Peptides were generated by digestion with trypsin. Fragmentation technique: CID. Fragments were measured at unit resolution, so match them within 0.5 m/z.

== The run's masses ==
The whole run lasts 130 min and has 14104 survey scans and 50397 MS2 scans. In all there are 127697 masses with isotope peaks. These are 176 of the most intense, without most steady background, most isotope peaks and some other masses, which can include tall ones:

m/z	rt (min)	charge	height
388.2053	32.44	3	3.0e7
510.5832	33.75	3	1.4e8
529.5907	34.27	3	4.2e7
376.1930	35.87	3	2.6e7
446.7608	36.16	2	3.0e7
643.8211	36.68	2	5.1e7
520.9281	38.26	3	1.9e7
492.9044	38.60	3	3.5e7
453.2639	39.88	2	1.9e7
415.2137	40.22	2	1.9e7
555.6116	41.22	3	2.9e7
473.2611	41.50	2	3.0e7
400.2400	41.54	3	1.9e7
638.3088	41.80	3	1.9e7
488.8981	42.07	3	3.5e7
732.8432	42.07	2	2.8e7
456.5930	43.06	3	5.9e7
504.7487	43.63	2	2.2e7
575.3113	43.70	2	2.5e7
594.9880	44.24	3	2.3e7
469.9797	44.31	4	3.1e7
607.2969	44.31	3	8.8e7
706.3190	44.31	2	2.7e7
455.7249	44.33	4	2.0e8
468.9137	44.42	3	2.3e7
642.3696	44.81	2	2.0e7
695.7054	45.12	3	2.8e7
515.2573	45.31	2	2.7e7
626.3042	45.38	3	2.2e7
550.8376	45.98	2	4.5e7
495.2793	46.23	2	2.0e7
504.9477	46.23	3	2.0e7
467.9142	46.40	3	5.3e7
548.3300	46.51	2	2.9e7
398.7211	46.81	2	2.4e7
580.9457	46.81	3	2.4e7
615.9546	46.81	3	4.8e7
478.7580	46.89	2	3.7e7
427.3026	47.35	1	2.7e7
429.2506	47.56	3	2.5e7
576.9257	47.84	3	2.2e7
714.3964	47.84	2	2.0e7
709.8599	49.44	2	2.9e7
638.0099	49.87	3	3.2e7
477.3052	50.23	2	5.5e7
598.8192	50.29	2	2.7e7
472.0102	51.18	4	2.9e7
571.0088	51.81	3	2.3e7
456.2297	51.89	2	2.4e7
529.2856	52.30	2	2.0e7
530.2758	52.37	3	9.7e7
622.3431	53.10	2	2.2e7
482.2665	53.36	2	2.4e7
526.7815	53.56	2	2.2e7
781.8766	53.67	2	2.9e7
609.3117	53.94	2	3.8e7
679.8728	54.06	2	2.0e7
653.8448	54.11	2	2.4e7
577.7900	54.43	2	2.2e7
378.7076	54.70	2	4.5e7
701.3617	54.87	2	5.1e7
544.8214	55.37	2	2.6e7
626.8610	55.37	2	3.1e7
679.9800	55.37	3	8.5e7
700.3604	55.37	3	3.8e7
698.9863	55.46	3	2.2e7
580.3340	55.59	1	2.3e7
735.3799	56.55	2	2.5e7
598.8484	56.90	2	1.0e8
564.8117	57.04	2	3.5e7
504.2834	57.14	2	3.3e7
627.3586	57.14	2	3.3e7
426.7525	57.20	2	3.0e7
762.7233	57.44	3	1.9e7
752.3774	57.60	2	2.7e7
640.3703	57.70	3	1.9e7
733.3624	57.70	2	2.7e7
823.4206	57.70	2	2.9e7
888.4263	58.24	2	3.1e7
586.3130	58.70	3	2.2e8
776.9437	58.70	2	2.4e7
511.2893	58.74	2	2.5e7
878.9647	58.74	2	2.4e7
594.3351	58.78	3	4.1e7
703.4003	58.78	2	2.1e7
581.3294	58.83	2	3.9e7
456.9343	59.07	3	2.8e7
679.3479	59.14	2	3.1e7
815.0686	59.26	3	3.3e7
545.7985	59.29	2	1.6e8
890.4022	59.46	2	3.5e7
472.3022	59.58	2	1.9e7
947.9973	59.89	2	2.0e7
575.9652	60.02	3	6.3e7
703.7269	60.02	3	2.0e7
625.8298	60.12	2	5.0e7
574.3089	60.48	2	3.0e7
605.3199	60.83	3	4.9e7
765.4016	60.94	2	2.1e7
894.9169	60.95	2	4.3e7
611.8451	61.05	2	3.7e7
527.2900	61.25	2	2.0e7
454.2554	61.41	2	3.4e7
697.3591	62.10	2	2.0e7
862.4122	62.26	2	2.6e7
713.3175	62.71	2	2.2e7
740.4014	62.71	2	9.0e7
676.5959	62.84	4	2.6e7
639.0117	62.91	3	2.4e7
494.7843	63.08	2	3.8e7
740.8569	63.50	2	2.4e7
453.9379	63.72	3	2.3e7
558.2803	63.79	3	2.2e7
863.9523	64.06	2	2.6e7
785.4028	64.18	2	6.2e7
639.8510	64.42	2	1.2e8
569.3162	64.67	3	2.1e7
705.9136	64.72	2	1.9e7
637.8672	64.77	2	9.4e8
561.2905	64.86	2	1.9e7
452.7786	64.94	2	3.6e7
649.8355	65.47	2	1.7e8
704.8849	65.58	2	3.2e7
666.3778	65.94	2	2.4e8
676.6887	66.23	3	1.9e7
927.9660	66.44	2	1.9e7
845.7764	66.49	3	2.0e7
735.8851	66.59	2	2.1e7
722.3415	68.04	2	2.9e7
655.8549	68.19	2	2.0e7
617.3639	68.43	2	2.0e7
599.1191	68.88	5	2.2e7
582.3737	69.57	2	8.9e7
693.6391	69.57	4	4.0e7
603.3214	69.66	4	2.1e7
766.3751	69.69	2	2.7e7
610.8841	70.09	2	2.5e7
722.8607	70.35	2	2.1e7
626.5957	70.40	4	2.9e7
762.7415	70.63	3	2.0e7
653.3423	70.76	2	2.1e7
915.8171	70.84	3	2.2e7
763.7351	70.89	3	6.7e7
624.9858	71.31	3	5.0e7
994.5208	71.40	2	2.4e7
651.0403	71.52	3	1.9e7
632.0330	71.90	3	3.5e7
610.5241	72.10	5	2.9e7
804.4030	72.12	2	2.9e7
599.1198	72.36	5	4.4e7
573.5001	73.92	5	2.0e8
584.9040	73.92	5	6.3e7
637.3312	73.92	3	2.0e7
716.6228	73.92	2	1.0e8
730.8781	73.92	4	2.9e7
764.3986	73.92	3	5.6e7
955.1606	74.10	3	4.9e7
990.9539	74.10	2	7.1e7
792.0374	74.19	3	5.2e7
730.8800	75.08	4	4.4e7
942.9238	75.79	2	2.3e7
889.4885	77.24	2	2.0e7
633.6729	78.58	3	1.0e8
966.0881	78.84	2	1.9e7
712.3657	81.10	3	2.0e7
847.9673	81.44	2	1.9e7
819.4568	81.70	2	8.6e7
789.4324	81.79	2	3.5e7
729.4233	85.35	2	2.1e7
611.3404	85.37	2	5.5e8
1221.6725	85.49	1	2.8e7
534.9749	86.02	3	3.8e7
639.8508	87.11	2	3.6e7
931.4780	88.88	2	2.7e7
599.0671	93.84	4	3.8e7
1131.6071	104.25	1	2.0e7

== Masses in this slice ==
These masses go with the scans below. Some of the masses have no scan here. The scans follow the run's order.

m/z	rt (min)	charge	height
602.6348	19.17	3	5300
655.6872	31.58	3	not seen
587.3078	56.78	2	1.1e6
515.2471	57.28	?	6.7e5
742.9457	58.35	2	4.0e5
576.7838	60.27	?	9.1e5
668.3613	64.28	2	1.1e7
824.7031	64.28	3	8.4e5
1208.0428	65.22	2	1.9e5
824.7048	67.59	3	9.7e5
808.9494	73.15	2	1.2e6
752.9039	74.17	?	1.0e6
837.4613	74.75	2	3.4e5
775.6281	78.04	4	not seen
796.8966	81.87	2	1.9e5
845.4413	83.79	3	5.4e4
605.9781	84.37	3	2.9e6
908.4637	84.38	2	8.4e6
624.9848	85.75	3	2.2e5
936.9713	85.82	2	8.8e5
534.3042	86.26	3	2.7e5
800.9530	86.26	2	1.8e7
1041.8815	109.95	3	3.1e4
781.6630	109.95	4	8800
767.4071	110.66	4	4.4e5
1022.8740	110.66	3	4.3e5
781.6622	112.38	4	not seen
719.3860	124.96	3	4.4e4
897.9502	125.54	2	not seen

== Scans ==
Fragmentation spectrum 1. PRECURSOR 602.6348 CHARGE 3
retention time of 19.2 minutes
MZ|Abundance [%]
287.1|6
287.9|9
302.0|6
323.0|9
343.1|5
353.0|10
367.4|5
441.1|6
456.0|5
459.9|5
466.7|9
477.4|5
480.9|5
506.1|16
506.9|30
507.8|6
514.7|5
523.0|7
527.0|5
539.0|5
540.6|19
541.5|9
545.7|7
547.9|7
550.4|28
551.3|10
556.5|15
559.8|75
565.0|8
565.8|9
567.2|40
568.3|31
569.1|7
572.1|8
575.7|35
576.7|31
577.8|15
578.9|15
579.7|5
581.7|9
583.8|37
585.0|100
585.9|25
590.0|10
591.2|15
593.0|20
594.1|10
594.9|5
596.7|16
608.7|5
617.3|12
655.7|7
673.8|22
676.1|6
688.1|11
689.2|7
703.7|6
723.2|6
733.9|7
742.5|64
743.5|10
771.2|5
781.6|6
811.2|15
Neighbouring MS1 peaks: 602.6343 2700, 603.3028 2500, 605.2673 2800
Hits:
- [+57.0215]-KHHLDGETEEERIR (possible, 45%)
- KH[+57.0215]HLDGETEEERIR (unlikely, 25%)
- K[+57.0215]HHLDGETEEERIR (unlikely, 15%)
- anything else (unlikely, 15%)
Too few site-determining ions to place the modification firmly.
Annotation, assuming the first:
ion	m/z
b2	323.0
y7(2+)	466.7
b12(3+)	506.9
y9(2+)	559.8
prec-H2O(3+)	596.7
y10(2+) or b10(2+)	617.3
y11(2+)	673.8
y12(2+)	742.5
y13(2+)	811.2

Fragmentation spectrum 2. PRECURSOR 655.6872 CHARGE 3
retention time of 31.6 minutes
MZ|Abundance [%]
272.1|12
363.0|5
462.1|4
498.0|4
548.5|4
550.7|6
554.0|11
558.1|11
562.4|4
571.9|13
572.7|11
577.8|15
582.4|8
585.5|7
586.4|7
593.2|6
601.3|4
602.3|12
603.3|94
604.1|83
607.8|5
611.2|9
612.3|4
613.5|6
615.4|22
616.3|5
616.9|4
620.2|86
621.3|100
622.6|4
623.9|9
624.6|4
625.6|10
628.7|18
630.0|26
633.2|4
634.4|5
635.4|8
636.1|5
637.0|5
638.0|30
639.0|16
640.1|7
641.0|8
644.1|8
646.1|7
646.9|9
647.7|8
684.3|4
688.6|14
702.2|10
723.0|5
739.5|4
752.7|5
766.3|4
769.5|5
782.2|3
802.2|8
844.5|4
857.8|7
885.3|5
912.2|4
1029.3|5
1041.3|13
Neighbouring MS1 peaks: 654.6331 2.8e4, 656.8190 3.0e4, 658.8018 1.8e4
Hits:
- YAQVKPDGTYVK[+57.0215]PLSNK (unlikely, 25%)
- YAQVKPD[+57.0215]GTYVKPLSNK (unlikely, 10%)
- YAQVKPDGTYVKPLSNK[+57.0215] (unlikely, 10%)
- anything else (possible, 55%)
Too few site-determining ions to place the modification firmly.
Annotation, assuming the first:
ion	m/z
b4	462.1
y9(2+)	554.0
y5	558.1
y15(3+)	577.8
y10(2+)	582.4
y12(2+)	688.6
y14(2+)	802.2

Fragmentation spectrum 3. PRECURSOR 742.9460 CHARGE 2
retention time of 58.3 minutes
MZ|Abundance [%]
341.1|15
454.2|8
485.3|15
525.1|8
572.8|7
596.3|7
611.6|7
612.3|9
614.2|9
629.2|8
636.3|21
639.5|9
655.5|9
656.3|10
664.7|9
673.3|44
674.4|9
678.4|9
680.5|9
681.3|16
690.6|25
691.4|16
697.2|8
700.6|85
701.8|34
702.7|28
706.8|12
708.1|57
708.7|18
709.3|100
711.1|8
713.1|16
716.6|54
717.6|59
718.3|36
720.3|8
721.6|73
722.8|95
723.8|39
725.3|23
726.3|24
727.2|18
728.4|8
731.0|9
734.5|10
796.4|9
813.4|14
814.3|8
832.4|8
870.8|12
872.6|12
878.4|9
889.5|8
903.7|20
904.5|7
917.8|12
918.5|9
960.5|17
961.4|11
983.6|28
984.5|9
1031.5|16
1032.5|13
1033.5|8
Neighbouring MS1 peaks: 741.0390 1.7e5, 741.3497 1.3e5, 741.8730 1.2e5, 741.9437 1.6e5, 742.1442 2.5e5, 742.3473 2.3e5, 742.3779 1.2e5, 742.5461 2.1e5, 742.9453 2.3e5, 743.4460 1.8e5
Hits: no confident match

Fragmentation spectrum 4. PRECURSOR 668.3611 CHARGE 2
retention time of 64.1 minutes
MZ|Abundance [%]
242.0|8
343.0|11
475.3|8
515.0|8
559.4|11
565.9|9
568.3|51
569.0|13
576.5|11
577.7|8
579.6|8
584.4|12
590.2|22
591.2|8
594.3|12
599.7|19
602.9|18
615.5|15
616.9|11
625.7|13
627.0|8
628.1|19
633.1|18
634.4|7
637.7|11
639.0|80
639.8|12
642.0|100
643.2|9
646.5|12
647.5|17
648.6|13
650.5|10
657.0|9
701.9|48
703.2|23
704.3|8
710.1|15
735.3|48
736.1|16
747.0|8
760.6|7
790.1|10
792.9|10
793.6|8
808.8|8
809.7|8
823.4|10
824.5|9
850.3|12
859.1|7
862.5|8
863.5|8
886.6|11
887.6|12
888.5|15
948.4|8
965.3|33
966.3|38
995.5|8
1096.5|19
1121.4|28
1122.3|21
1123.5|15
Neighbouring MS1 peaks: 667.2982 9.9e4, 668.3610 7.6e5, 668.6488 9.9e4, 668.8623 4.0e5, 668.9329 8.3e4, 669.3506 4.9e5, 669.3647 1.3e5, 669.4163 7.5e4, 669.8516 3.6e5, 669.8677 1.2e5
Hits:
- TLGVDFID[+57.0215]VATK (unlikely, 20%)
- TLGVDFIDVATK[+57.0215] (unlikely, 10%)
- anything else (likely, 70%)
Too few site-determining ions to place the modification firmly.
Annotation, assuming the first:
ion	m/z
y5	590.2
y5 M+1	591.2
b6	633.1
y7	850.3
y8	965.3
y10	1121.4
y10 M+1	1122.3

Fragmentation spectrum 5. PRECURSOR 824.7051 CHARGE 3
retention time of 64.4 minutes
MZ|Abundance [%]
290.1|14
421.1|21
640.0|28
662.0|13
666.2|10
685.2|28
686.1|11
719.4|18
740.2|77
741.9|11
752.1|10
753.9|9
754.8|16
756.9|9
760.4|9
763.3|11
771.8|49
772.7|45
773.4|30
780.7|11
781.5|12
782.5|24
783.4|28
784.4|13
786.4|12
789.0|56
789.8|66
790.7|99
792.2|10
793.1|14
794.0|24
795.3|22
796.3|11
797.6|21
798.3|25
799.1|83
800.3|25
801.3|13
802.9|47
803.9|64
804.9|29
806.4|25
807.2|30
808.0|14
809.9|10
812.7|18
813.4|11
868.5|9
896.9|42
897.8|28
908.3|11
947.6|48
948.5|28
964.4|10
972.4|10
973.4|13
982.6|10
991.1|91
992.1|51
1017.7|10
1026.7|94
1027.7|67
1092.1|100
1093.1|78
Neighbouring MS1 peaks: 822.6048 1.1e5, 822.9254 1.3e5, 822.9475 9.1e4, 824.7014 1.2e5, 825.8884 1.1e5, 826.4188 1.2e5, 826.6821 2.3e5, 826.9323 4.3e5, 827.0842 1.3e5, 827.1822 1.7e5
Hits:
- C[+57.0215]EMASTGEVAC[+57.0215]FGEGIH[+57.0215]TAFLK (unlikely, 30%)
- anything else (likely, 70%)
Annotation:
ion	m/z
b2	290.1
b3	421.1
y13(2+)	754.8
y6	773.4
b15(2+)	794.0
y14(2+)	803.9
y15(2+) or y7-H2O	868.5
y16(2+)	896.9
y17(2+) or b17(2+)	947.6
y18(2+)	991.1
y19(2+)	1026.7
y20(2+)	1092.1

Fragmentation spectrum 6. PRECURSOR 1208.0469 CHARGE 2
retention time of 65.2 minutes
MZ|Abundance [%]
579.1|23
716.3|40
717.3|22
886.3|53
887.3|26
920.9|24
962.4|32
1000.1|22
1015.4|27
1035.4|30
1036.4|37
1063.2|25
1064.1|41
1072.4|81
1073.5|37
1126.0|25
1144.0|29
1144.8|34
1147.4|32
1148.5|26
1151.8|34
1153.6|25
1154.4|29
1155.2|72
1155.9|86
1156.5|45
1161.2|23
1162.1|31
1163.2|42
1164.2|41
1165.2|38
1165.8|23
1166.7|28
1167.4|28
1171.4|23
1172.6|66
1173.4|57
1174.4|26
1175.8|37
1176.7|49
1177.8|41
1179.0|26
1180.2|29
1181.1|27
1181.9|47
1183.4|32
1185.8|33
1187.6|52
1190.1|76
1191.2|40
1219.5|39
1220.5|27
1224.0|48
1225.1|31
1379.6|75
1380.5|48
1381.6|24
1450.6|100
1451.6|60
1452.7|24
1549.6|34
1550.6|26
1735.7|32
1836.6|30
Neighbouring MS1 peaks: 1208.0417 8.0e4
Hits:
- C[+57.0215]EMASTGEVAC[+57.0215]FGEGIHTAFLK (confident, 99%)
Annotation:
ion	m/z
b5	579.1
y6	716.3
y6 M+1	717.3
y8	886.3
y8 M+1	887.3
y18(2+)	962.4
y9	1015.4
b10	1036.4
y10	1072.4
y10 M+1	1073.5
b21-H2O(2+)	1126.0
y11	1219.5
y11 M+1	1220.5
y12	1379.6
y12 M+1	1380.5
y13	1450.6
y13 M+1	1451.6
y14	1549.6
y14 M+1	1550.6
y16	1735.7
b17	1836.6

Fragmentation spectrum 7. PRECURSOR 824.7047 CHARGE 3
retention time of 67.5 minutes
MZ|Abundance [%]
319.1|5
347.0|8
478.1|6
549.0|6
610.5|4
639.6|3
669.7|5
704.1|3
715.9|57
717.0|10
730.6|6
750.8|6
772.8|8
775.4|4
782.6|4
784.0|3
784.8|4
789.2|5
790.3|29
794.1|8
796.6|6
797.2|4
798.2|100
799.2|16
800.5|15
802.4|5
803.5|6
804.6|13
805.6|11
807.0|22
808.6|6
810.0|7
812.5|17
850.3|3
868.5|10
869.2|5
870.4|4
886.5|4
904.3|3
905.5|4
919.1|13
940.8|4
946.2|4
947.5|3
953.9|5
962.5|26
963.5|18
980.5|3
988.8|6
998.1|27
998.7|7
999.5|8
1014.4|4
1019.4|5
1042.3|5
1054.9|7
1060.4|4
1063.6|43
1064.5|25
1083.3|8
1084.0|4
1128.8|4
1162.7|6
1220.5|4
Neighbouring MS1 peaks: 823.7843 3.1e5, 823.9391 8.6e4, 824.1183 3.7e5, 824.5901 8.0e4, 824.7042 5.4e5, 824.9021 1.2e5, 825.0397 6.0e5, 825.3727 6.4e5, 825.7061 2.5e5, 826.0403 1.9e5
Compared with scan 6, this peptide measures about 57.01 Da heavier. Recurring here: that scan's y6, y8 and y18(2+).
Hits:
- [+57.0215]-C[+57.0215]EMASTGEVAC[+57.0215]FGEGIHTAFLK (likely, 65%)
- C[+57.0215]E[+57.0215]MASTGEVAC[+57.0215]FGEGIHTAFLK (unlikely, 10%)
- anything else (unlikely, 25%)
Too few site-determining ions to place the modification firmly.
Annotation, assuming the first:
ion	m/z
a2	319.1
b2	347.0
b4	549.0
y11(2+)	610.5
y6	715.9
y6 M+1	717.0
y14(2+)	775.4
b7	794.1
y7-NH3	812.5
y16(2+) or y8-H2O	868.5
y8	886.5
y17(2+)	919.1
y18(2+)	962.5
y19(2+) or b18(2+)	998.1
y20(2+)	1063.6

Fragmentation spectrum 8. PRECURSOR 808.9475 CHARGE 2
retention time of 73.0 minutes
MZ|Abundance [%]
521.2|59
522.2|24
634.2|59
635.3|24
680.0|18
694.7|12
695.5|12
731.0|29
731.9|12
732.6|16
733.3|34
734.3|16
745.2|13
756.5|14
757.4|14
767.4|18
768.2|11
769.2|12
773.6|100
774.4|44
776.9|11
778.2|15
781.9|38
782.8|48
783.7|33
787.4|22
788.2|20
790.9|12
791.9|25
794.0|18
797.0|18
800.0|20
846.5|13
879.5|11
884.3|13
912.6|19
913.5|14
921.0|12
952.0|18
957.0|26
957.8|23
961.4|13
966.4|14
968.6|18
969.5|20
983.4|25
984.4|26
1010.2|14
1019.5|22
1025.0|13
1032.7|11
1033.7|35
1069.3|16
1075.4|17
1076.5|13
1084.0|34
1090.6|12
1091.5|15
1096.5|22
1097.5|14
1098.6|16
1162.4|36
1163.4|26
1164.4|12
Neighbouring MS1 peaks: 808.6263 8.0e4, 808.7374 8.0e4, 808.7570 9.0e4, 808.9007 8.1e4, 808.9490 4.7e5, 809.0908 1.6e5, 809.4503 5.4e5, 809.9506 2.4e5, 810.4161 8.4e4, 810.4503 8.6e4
Hits:
- LDILSNDLVINM[+15.9949]LK (confident, 99%)
Annotation:
ion	m/z
y4	521.2
y4 M+1	522.2
y5	634.2
y5 M+1	635.3
y12(2+)	694.7
y6	733.3
y6 M+1	734.3
prec-H2O(2+)	800.0
y7	846.5
b8	884.3
y8	961.4
b9-NH3	966.4
b9	983.4
y9	1075.4
y9 M+1	1076.5
b10	1096.5
b10 M+1	1097.5
y10	1162.4
y10 M+1	1163.4

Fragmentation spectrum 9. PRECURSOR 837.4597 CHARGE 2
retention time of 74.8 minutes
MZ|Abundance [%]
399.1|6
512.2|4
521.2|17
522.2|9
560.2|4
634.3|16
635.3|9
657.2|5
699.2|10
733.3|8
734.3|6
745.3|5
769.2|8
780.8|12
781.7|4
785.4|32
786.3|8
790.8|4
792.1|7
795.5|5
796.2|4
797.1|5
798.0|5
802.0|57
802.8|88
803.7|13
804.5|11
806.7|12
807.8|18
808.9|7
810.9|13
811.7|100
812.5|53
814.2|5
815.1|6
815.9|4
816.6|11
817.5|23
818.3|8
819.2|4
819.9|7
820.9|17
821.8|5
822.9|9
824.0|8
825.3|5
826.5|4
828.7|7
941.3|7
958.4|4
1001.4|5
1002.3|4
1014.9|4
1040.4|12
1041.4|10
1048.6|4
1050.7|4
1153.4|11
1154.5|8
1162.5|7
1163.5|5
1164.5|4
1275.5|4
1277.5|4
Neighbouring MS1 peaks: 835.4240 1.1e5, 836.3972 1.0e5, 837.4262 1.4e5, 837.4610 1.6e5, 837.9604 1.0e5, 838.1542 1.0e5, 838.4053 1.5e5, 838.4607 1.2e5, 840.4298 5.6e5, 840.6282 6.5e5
Hits:
- [+57.0215]-LDILSNDLVINM[+15.9949]LK (unlikely, 35%)
- anything else (likely, 65%)
Annotation:
ion	m/z
b3	399.1
b4	512.2
y4	521.2
y5	634.3
y5 M+1	635.3
y6	733.3
b8	941.3
b9	1040.4
b9 M+1	1041.4
y10	1162.5
y10 M+1	1163.5

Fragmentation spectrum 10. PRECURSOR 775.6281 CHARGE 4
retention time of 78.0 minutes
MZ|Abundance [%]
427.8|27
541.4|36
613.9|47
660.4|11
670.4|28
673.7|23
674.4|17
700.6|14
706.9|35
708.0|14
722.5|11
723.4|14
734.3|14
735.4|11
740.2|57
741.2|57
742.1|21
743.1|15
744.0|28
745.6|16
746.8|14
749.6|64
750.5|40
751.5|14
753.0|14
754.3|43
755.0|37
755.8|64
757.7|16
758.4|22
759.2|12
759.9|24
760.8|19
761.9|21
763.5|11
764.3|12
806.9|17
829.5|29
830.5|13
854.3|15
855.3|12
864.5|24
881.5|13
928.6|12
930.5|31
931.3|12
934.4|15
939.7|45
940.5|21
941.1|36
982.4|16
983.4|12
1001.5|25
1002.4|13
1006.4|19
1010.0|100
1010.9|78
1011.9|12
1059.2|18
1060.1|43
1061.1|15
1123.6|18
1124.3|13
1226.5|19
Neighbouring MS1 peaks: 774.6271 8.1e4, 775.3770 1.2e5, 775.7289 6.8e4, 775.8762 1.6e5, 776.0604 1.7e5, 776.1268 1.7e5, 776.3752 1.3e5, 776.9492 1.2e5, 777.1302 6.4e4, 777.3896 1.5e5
Hits:
- [+57.0215]-ILSSPWLQVC[+57.0215]NSFPSLIDYC[+57.0215]PGSHHK (unlikely, 30%)
- anything else (likely, 70%)
Annotation:
ion	m/z
y18(3+)	706.9
b6-H2O	723.4
y19(3+)	749.6
y13(2+)	755.8
y14(2+)	829.5
b7	854.3
y24(3+)	939.7
b8	982.4
b8 M+1	983.4
y17(2+)	1010.0
y19(2+)	1123.6

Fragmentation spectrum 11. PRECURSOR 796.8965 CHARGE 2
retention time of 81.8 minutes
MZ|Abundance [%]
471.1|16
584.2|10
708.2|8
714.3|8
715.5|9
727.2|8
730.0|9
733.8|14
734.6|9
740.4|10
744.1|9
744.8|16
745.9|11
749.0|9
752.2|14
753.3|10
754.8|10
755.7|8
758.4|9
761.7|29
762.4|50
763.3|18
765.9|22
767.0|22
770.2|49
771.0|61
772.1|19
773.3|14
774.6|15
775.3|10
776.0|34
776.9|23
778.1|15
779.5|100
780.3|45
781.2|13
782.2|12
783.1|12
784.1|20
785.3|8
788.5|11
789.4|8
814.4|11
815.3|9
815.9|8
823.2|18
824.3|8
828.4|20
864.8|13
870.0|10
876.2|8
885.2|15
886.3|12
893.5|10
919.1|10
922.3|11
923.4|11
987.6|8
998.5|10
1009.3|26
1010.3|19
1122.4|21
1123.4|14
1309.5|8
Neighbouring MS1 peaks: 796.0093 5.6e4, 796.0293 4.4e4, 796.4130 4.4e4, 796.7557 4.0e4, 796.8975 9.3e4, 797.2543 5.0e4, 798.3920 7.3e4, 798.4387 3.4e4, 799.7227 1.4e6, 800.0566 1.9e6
Hits:
- [+57.0215]-LNWLSVDFNNWK (unlikely, 35%)
- anything else (likely, 65%)
Annotation:
ion	m/z
b3	471.1
b4	584.2
y5	708.2
b6-H2O	752.2
b6	770.2
y6	823.2
y6 M+1	824.3
b7	885.2
y7	922.3
y8	1009.3
y8 M+1	1010.3
y9	1122.4
y9 M+1	1123.4

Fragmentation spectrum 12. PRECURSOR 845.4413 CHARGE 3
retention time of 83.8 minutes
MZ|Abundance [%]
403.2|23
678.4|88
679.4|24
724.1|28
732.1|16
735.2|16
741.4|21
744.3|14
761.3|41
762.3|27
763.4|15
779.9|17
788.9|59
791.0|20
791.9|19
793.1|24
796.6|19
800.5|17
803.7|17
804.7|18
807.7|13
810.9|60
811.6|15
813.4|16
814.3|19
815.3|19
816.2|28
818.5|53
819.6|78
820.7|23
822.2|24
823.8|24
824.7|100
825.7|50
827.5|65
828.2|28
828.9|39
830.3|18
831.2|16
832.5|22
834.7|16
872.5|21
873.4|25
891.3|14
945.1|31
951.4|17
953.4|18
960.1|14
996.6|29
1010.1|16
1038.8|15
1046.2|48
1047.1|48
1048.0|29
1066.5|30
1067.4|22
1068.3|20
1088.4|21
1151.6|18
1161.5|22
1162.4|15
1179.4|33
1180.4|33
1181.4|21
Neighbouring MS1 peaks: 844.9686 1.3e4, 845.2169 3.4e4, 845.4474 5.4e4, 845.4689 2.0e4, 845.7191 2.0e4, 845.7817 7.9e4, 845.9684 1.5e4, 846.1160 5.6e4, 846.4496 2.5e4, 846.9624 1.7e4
Hits:
- [+57.0215]-GVNLPNAEVDLPGLSEQDLLDLR (unlikely, 30%)
- anything else (likely, 70%)
Annotation:
ion	m/z
y3	403.2
y12(2+)	678.4
b14(2+)	724.1
y13(2+)	735.2
y6	744.3
y7	872.5
b9	951.4
b19(2+)	1010.1
b10 or b20(2+)	1066.5
y9	1088.4
y21(2+) or b11-H2O	1161.5

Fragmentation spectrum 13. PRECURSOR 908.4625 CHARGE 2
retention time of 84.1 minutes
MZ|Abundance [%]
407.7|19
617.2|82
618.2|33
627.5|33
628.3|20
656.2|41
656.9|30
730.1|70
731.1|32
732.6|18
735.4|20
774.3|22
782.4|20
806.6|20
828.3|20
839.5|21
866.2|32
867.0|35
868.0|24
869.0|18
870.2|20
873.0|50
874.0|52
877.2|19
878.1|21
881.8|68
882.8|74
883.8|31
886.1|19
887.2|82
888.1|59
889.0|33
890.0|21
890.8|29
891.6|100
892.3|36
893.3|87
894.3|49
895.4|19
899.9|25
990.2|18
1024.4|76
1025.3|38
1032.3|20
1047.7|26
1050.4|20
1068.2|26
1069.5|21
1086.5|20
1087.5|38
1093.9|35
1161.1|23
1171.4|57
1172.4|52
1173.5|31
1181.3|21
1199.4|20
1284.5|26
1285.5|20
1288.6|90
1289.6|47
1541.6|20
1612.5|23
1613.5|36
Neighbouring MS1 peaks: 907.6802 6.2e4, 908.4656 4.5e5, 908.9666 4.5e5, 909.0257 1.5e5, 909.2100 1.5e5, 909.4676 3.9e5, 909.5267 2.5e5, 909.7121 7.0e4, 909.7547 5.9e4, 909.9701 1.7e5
Hits:
- TTSLELFMYLNEVAGK (confident, 99%)
Annotation:
ion	m/z
y6	617.2
y6 M+1	618.2
y7	730.1
y7 M+1	731.1
b7-H2O	774.3
y8	893.3
y8 M+1	894.3
y9	1024.4
y9 M+1	1025.3
b9	1086.5
y10	1171.4
y10 M+1	1172.4
b10-H2O	1181.3
b10	1199.4
y11	1284.5
y11 M+1	1285.5
b13	1541.6
b14	1612.5
y14	1613.5

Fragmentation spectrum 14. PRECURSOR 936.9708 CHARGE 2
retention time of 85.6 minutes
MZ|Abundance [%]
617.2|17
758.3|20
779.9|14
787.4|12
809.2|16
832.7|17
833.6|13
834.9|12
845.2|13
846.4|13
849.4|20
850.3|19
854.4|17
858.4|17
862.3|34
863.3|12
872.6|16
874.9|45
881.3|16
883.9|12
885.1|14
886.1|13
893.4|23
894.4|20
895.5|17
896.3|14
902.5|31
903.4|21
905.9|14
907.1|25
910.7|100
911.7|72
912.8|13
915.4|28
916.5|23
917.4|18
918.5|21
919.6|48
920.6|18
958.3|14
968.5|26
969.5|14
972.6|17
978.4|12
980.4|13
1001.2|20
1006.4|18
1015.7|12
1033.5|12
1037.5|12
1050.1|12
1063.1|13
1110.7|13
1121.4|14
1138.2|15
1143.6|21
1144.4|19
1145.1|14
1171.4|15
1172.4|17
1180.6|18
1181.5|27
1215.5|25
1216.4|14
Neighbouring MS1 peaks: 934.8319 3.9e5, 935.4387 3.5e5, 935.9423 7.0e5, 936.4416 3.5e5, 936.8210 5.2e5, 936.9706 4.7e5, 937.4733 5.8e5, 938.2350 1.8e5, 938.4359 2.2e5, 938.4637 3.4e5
Hits: no peptide assigned

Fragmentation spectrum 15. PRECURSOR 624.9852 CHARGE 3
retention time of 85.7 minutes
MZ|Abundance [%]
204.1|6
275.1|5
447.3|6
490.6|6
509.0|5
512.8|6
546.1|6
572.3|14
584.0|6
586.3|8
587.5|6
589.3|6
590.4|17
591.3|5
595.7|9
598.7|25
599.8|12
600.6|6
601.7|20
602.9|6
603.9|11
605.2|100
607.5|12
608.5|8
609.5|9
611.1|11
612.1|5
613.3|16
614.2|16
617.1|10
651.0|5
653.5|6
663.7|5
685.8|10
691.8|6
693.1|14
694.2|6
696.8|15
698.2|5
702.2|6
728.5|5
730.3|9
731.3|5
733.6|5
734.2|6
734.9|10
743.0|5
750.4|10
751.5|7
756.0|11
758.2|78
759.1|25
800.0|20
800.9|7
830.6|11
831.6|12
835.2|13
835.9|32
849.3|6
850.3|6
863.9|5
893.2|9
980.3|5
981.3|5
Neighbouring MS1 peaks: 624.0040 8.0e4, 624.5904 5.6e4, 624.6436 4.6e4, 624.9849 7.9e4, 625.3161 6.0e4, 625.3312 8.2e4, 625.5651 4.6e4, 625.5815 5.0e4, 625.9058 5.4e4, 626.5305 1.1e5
Hits:
- [+57.0215]-TTSLELFMYLNEVAGK (unlikely, 15%)
- TTSLE[+57.0215]LFMYLNEVAGK (unlikely, 15%)
- anything else (likely, 70%)
Too few site-determining ions to place the modification firmly.
Annotation, assuming the first:
ion	m/z
y2	204.1
y3	275.1
y8(2+)	447.3
y9(2+)	512.8
b9(2+)	572.3
y10(2+)	586.3
b5	589.3
y6	617.1
b11(2+)	685.8
y7	730.3
y7 M+1	731.3
b12(2+)	750.4
b13(2+)	800.0
b15(2+)	863.9
b8	980.3

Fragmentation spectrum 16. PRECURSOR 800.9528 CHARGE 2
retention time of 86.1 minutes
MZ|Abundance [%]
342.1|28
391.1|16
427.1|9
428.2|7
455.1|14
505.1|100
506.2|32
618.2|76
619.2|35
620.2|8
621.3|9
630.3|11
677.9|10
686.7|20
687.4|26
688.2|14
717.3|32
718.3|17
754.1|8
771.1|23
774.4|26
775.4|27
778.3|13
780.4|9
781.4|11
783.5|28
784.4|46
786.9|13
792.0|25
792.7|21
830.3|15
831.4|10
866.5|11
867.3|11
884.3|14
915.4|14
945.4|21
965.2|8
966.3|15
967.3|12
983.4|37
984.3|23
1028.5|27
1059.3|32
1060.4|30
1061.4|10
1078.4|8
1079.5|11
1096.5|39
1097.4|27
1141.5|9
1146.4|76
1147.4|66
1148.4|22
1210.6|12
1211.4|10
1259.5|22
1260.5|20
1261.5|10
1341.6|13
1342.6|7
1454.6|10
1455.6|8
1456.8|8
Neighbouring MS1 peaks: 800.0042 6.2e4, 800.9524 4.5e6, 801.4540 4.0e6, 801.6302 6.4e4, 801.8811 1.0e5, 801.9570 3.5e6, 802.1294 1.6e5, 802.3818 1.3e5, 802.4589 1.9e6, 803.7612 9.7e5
Against scan 8, this peptide measures about 15.99 Da lighter. The peaks in common include that scan's b8, b9 and b10. Moved by the same mass: scan 8's y4 to 505.1, y5 to 618.2, y6 to 717.3, y7 to 830.3, y8 to 945.4.
Hits:
- LDILSNDLVINMLK (confident, 99%)
Annotation:
ion	m/z
b3	342.1
y3	391.1
a4	427.1
b4	455.1
y4	505.1
y4 M+1	506.2
y5	618.2
y5 M+1	619.2
y11(2+)	630.3
y12(2+)	686.7
y6	717.3
y6 M+1	718.3
b7-NH3	754.1
b7	771.1
prec-H2O(2+)	792.0
y7	830.3
y7 M+1	831.4
b8	884.3
y8	945.4
b9-NH3	966.3
b9-NH3 M+1	967.3
b9	983.4
b9 M+1	984.3
y9	1059.3
b10-H2O	1078.4
b10-NH3	1079.5
b10	1096.5
b10 M+1	1097.4
y10	1146.4
y10 M+1	1147.4
b11	1210.6
b11 M+1	1211.4
y11	1259.5
y11 M+1	1260.5
b12	1341.6
b12 M+1	1342.6
b13	1454.6
b13 M+1	1455.6

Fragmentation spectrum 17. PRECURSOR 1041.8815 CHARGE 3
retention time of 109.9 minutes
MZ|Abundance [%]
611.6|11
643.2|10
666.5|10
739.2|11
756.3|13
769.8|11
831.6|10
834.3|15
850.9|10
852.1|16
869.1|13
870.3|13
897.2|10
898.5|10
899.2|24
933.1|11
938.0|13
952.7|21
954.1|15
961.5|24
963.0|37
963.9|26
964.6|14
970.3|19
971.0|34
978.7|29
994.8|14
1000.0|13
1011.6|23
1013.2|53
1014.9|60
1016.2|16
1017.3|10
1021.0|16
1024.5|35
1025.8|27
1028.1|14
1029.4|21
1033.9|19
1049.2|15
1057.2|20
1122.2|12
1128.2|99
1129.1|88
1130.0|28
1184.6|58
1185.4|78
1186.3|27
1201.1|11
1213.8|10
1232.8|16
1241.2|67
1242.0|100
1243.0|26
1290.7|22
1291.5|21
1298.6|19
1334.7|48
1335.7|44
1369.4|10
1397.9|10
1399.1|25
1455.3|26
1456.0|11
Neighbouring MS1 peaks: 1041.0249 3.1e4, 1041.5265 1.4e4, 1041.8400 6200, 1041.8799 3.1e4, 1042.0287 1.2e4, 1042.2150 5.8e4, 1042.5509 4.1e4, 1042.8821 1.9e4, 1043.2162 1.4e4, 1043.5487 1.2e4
Hits:
- SQLQSVLLC[+57.0215]GIETQAC[+57.0215]ILNTALDLLH[+57.0215]R (unlikely, 25%)
- SQLQSVLLC[+57.0215]GIETQAC[+57.0215]ILNTALD[+57.0215]LLHR (unlikely, 10%)
- anything else (likely, 65%)
Too few site-determining ions to place the modification firmly.
Annotation, assuming the first:
ion	m/z
b6	643.2
b7	756.3
y15(2+)	898.5
y16(2+)	963.0
y26(3+)	1013.2
b9	1029.4
y19(2+)	1128.2
y20(2+)	1184.6
y21(2+)	1241.2
y22(2+)	1290.7
y23(2+)	1334.7
b25-H2O(2+)	1369.4

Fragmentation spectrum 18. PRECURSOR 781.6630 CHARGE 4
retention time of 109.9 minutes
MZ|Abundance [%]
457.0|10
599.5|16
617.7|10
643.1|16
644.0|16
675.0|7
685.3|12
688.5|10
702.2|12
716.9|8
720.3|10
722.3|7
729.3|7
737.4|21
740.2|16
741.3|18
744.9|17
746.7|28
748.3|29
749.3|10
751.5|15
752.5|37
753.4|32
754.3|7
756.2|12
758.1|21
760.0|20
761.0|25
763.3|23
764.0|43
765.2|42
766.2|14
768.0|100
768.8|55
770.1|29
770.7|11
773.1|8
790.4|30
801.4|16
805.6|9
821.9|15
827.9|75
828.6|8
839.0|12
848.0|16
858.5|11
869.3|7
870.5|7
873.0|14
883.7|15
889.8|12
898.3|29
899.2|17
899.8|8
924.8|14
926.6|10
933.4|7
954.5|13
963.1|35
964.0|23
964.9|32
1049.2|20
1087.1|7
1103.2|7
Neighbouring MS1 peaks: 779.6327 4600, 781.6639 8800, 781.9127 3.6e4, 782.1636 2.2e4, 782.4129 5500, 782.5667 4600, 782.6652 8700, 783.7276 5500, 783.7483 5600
Hits: unassigned

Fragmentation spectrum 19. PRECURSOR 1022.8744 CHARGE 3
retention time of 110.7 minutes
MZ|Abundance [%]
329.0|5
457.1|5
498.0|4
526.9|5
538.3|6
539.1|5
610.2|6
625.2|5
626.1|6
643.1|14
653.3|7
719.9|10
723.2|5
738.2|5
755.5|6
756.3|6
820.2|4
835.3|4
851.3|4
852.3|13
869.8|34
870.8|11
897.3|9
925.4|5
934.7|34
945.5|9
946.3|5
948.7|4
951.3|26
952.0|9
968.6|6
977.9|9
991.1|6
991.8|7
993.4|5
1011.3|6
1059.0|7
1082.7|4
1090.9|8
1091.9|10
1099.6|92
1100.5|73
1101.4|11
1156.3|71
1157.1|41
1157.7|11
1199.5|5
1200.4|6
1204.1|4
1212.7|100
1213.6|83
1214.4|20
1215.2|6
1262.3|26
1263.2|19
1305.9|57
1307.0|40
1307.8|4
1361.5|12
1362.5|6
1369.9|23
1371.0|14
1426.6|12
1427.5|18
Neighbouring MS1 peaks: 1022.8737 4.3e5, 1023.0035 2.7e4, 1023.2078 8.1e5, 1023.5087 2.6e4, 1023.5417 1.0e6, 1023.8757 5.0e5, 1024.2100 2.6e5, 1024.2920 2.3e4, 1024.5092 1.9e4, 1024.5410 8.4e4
Hits:
- SQLQSVLLC[+57.0215]GIETQAC[+57.0215]ILNTALDLLHR (confident, 99%)
Annotation:
ion	m/z
b3	329.0
b4	457.1
y9(2+)	526.9
y4	538.3
y5	653.3
y12(2+)	719.9
y13(2+)	755.5
b7	756.3
b8-NH3	852.3
y15(2+)	869.8
y16-H2O(2+)	925.4
y16(2+)	934.7
y25(3+) or b17(2+)	951.3
y17(2+)	991.1
y19(2+)	1099.6
y20(2+)	1156.3
y21(2+)	1212.7
y22(2+)	1262.3
y23(2+)	1305.9
y24(2+)	1369.9
y25(2+)	1426.6

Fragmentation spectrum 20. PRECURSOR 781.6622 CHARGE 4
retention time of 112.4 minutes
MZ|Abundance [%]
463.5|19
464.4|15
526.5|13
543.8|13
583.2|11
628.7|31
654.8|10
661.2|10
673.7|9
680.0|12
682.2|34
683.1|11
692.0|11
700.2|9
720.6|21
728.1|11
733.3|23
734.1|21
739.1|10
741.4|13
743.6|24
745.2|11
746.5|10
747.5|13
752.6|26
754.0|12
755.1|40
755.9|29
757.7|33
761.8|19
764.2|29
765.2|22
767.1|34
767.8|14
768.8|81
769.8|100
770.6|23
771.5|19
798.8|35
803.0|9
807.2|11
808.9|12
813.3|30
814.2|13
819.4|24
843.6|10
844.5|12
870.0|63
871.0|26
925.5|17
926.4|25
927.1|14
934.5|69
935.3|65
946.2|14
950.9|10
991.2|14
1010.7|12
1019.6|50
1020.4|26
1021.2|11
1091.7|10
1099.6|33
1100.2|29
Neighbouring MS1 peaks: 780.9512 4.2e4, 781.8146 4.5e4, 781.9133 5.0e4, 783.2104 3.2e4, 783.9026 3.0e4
Hits:
- [+57.0215]-SQLQSVLLC[+57.0215]GIETQAC[+57.0215]ILNTALDLLHR (unlikely, 35%)
- anything else (likely, 65%)
Annotation:
ion	m/z
b5-H2O or y10(2+)	583.2
b6	700.2
y13(2+)	755.1
y14(2+) or y7-H2O	819.4
b15(2+)	843.6
y15(2+)	870.0
y16(2+)	934.5
y17(2+)	991.2
y18(2+)	1019.6
y19(2+)	1099.6

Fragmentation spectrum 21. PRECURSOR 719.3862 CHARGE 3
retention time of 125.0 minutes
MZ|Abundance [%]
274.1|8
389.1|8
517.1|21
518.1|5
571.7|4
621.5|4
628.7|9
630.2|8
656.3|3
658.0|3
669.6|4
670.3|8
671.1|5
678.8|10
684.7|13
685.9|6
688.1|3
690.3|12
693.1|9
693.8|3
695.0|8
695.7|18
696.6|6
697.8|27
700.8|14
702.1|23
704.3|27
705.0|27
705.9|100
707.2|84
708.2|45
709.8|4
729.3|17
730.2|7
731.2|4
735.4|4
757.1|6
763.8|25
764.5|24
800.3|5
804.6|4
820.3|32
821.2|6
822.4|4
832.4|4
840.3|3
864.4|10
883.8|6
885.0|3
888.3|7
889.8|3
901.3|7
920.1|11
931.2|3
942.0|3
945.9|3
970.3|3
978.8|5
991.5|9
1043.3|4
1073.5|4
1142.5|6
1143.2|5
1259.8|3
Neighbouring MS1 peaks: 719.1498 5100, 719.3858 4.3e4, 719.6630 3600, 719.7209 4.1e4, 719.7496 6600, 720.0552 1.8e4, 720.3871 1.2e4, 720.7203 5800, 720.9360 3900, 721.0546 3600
Hits:
- N[+0.9840]TTPDELLSAVLTAVLQDVR (likely, 80%)
- anything else (unlikely, 20%)
Annotation:
ion	m/z
y2	274.1
y3	389.1
y4	517.1
y4 M+1	518.1
b11(2+)	571.7
b12(2+)	628.7
y5	630.2
b13(2+)	678.8
y13(2+)	693.1
y6	729.3
y6 M+1	730.2
b15(2+)	763.8
y7	800.3
b16(2+)	820.3
y8	901.3
y17(2+)	920.1
b18(2+)	942.0
b19(2+)	991.5
b10	1043.3
b11	1142.5

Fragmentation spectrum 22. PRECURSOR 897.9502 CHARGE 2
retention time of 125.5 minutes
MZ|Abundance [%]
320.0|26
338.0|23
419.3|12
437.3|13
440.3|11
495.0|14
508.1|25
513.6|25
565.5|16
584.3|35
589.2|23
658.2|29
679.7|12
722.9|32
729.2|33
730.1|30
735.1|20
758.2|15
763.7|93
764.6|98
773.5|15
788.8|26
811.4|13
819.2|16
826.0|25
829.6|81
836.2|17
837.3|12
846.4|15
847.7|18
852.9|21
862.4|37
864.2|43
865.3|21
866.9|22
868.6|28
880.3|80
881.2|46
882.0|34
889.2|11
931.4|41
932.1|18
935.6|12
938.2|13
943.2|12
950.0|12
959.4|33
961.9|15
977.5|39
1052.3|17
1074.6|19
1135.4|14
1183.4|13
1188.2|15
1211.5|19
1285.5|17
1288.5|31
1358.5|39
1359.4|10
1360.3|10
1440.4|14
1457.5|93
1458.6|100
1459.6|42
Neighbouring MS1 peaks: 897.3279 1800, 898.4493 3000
Hits:
- [+57.0215]-DINLASFIEQVAVSMT (likely, 65%)
- anything else (unlikely, 35%)
Annotation:
ion	m/z
y3-H2O	320.0
y3	338.0
y4	437.3
b4-H2O	495.0
y5	508.1
b5	584.3
y6-H2O	589.2
y7	735.1
y8	864.2
y8 M+1	865.3
b8	931.4
y9	977.5
y11	1211.5
b12	1358.5
b12 M+1	1359.4
b13	1457.5
b13 M+1	1458.6

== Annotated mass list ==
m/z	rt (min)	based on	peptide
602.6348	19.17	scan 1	[+57.0215]-KHHLDGETEEERIR (site uncertain)
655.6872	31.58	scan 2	YAQVKPDGTYVK[+57.0215]PLSNK (only a guess)
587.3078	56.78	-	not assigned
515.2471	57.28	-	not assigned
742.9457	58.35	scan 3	not assigned
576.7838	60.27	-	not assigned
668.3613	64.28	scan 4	TLGVDFID[+57.0215]VATK (only a guess)
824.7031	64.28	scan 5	C[+57.0215]EMASTGEVAC[+57.0215]FGEGIH[+57.0215]TAFLK (only a guess)
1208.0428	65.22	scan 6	C[+57.0215]EMASTGEVAC[+57.0215]FGEGIHTAFLK
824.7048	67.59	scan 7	[+57.0215]-C[+57.0215]EMASTGEVAC[+57.0215]FGEGIHTAFLK (uncertain)
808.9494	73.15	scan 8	LDILSNDLVINM[+15.9949]LK
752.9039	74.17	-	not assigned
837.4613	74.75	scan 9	[+57.0215]-LDILSNDLVINM[+15.9949]LK (only a guess)
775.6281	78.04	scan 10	[+57.0215]-ILSSPWLQVC[+57.0215]NSFPSLIDYC[+57.0215]PGSHHK (only a guess)
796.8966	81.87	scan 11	[+57.0215]-LNWLSVDFNNWK (only a guess)
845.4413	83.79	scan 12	[+57.0215]-GVNLPNAEVDLPGLSEQDLLDLR (only a guess)
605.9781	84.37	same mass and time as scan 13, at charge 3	TTSLELFMYLNEVAGK
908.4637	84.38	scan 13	TTSLELFMYLNEVAGK
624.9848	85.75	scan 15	[+57.0215]-TTSLELFMYLNEVAGK (only a guess)
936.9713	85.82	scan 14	not assigned
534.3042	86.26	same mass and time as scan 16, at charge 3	LDILSNDLVINMLK
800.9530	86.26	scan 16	LDILSNDLVINMLK
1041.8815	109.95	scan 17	SQLQSVLLC[+57.0215]GIETQAC[+57.0215]ILNTALDLLH[+57.0215]R (only a guess)
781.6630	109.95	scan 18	not assigned
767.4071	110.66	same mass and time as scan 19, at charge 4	SQLQSVLLC[+57.0215]GIETQAC[+57.0215]ILNTALDLLHR
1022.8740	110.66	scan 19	SQLQSVLLC[+57.0215]GIETQAC[+57.0215]ILNTALDLLHR
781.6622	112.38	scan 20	[+57.0215]-SQLQSVLLC[+57.0215]GIETQAC[+57.0215]ILNTALDLLHR (only a guess)
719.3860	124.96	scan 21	N[+0.9840]TTPDELLSAVLTAVLQDVR (uncertain)
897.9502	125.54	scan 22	[+57.0215]-DINLASFIEQVAVSMT (uncertain)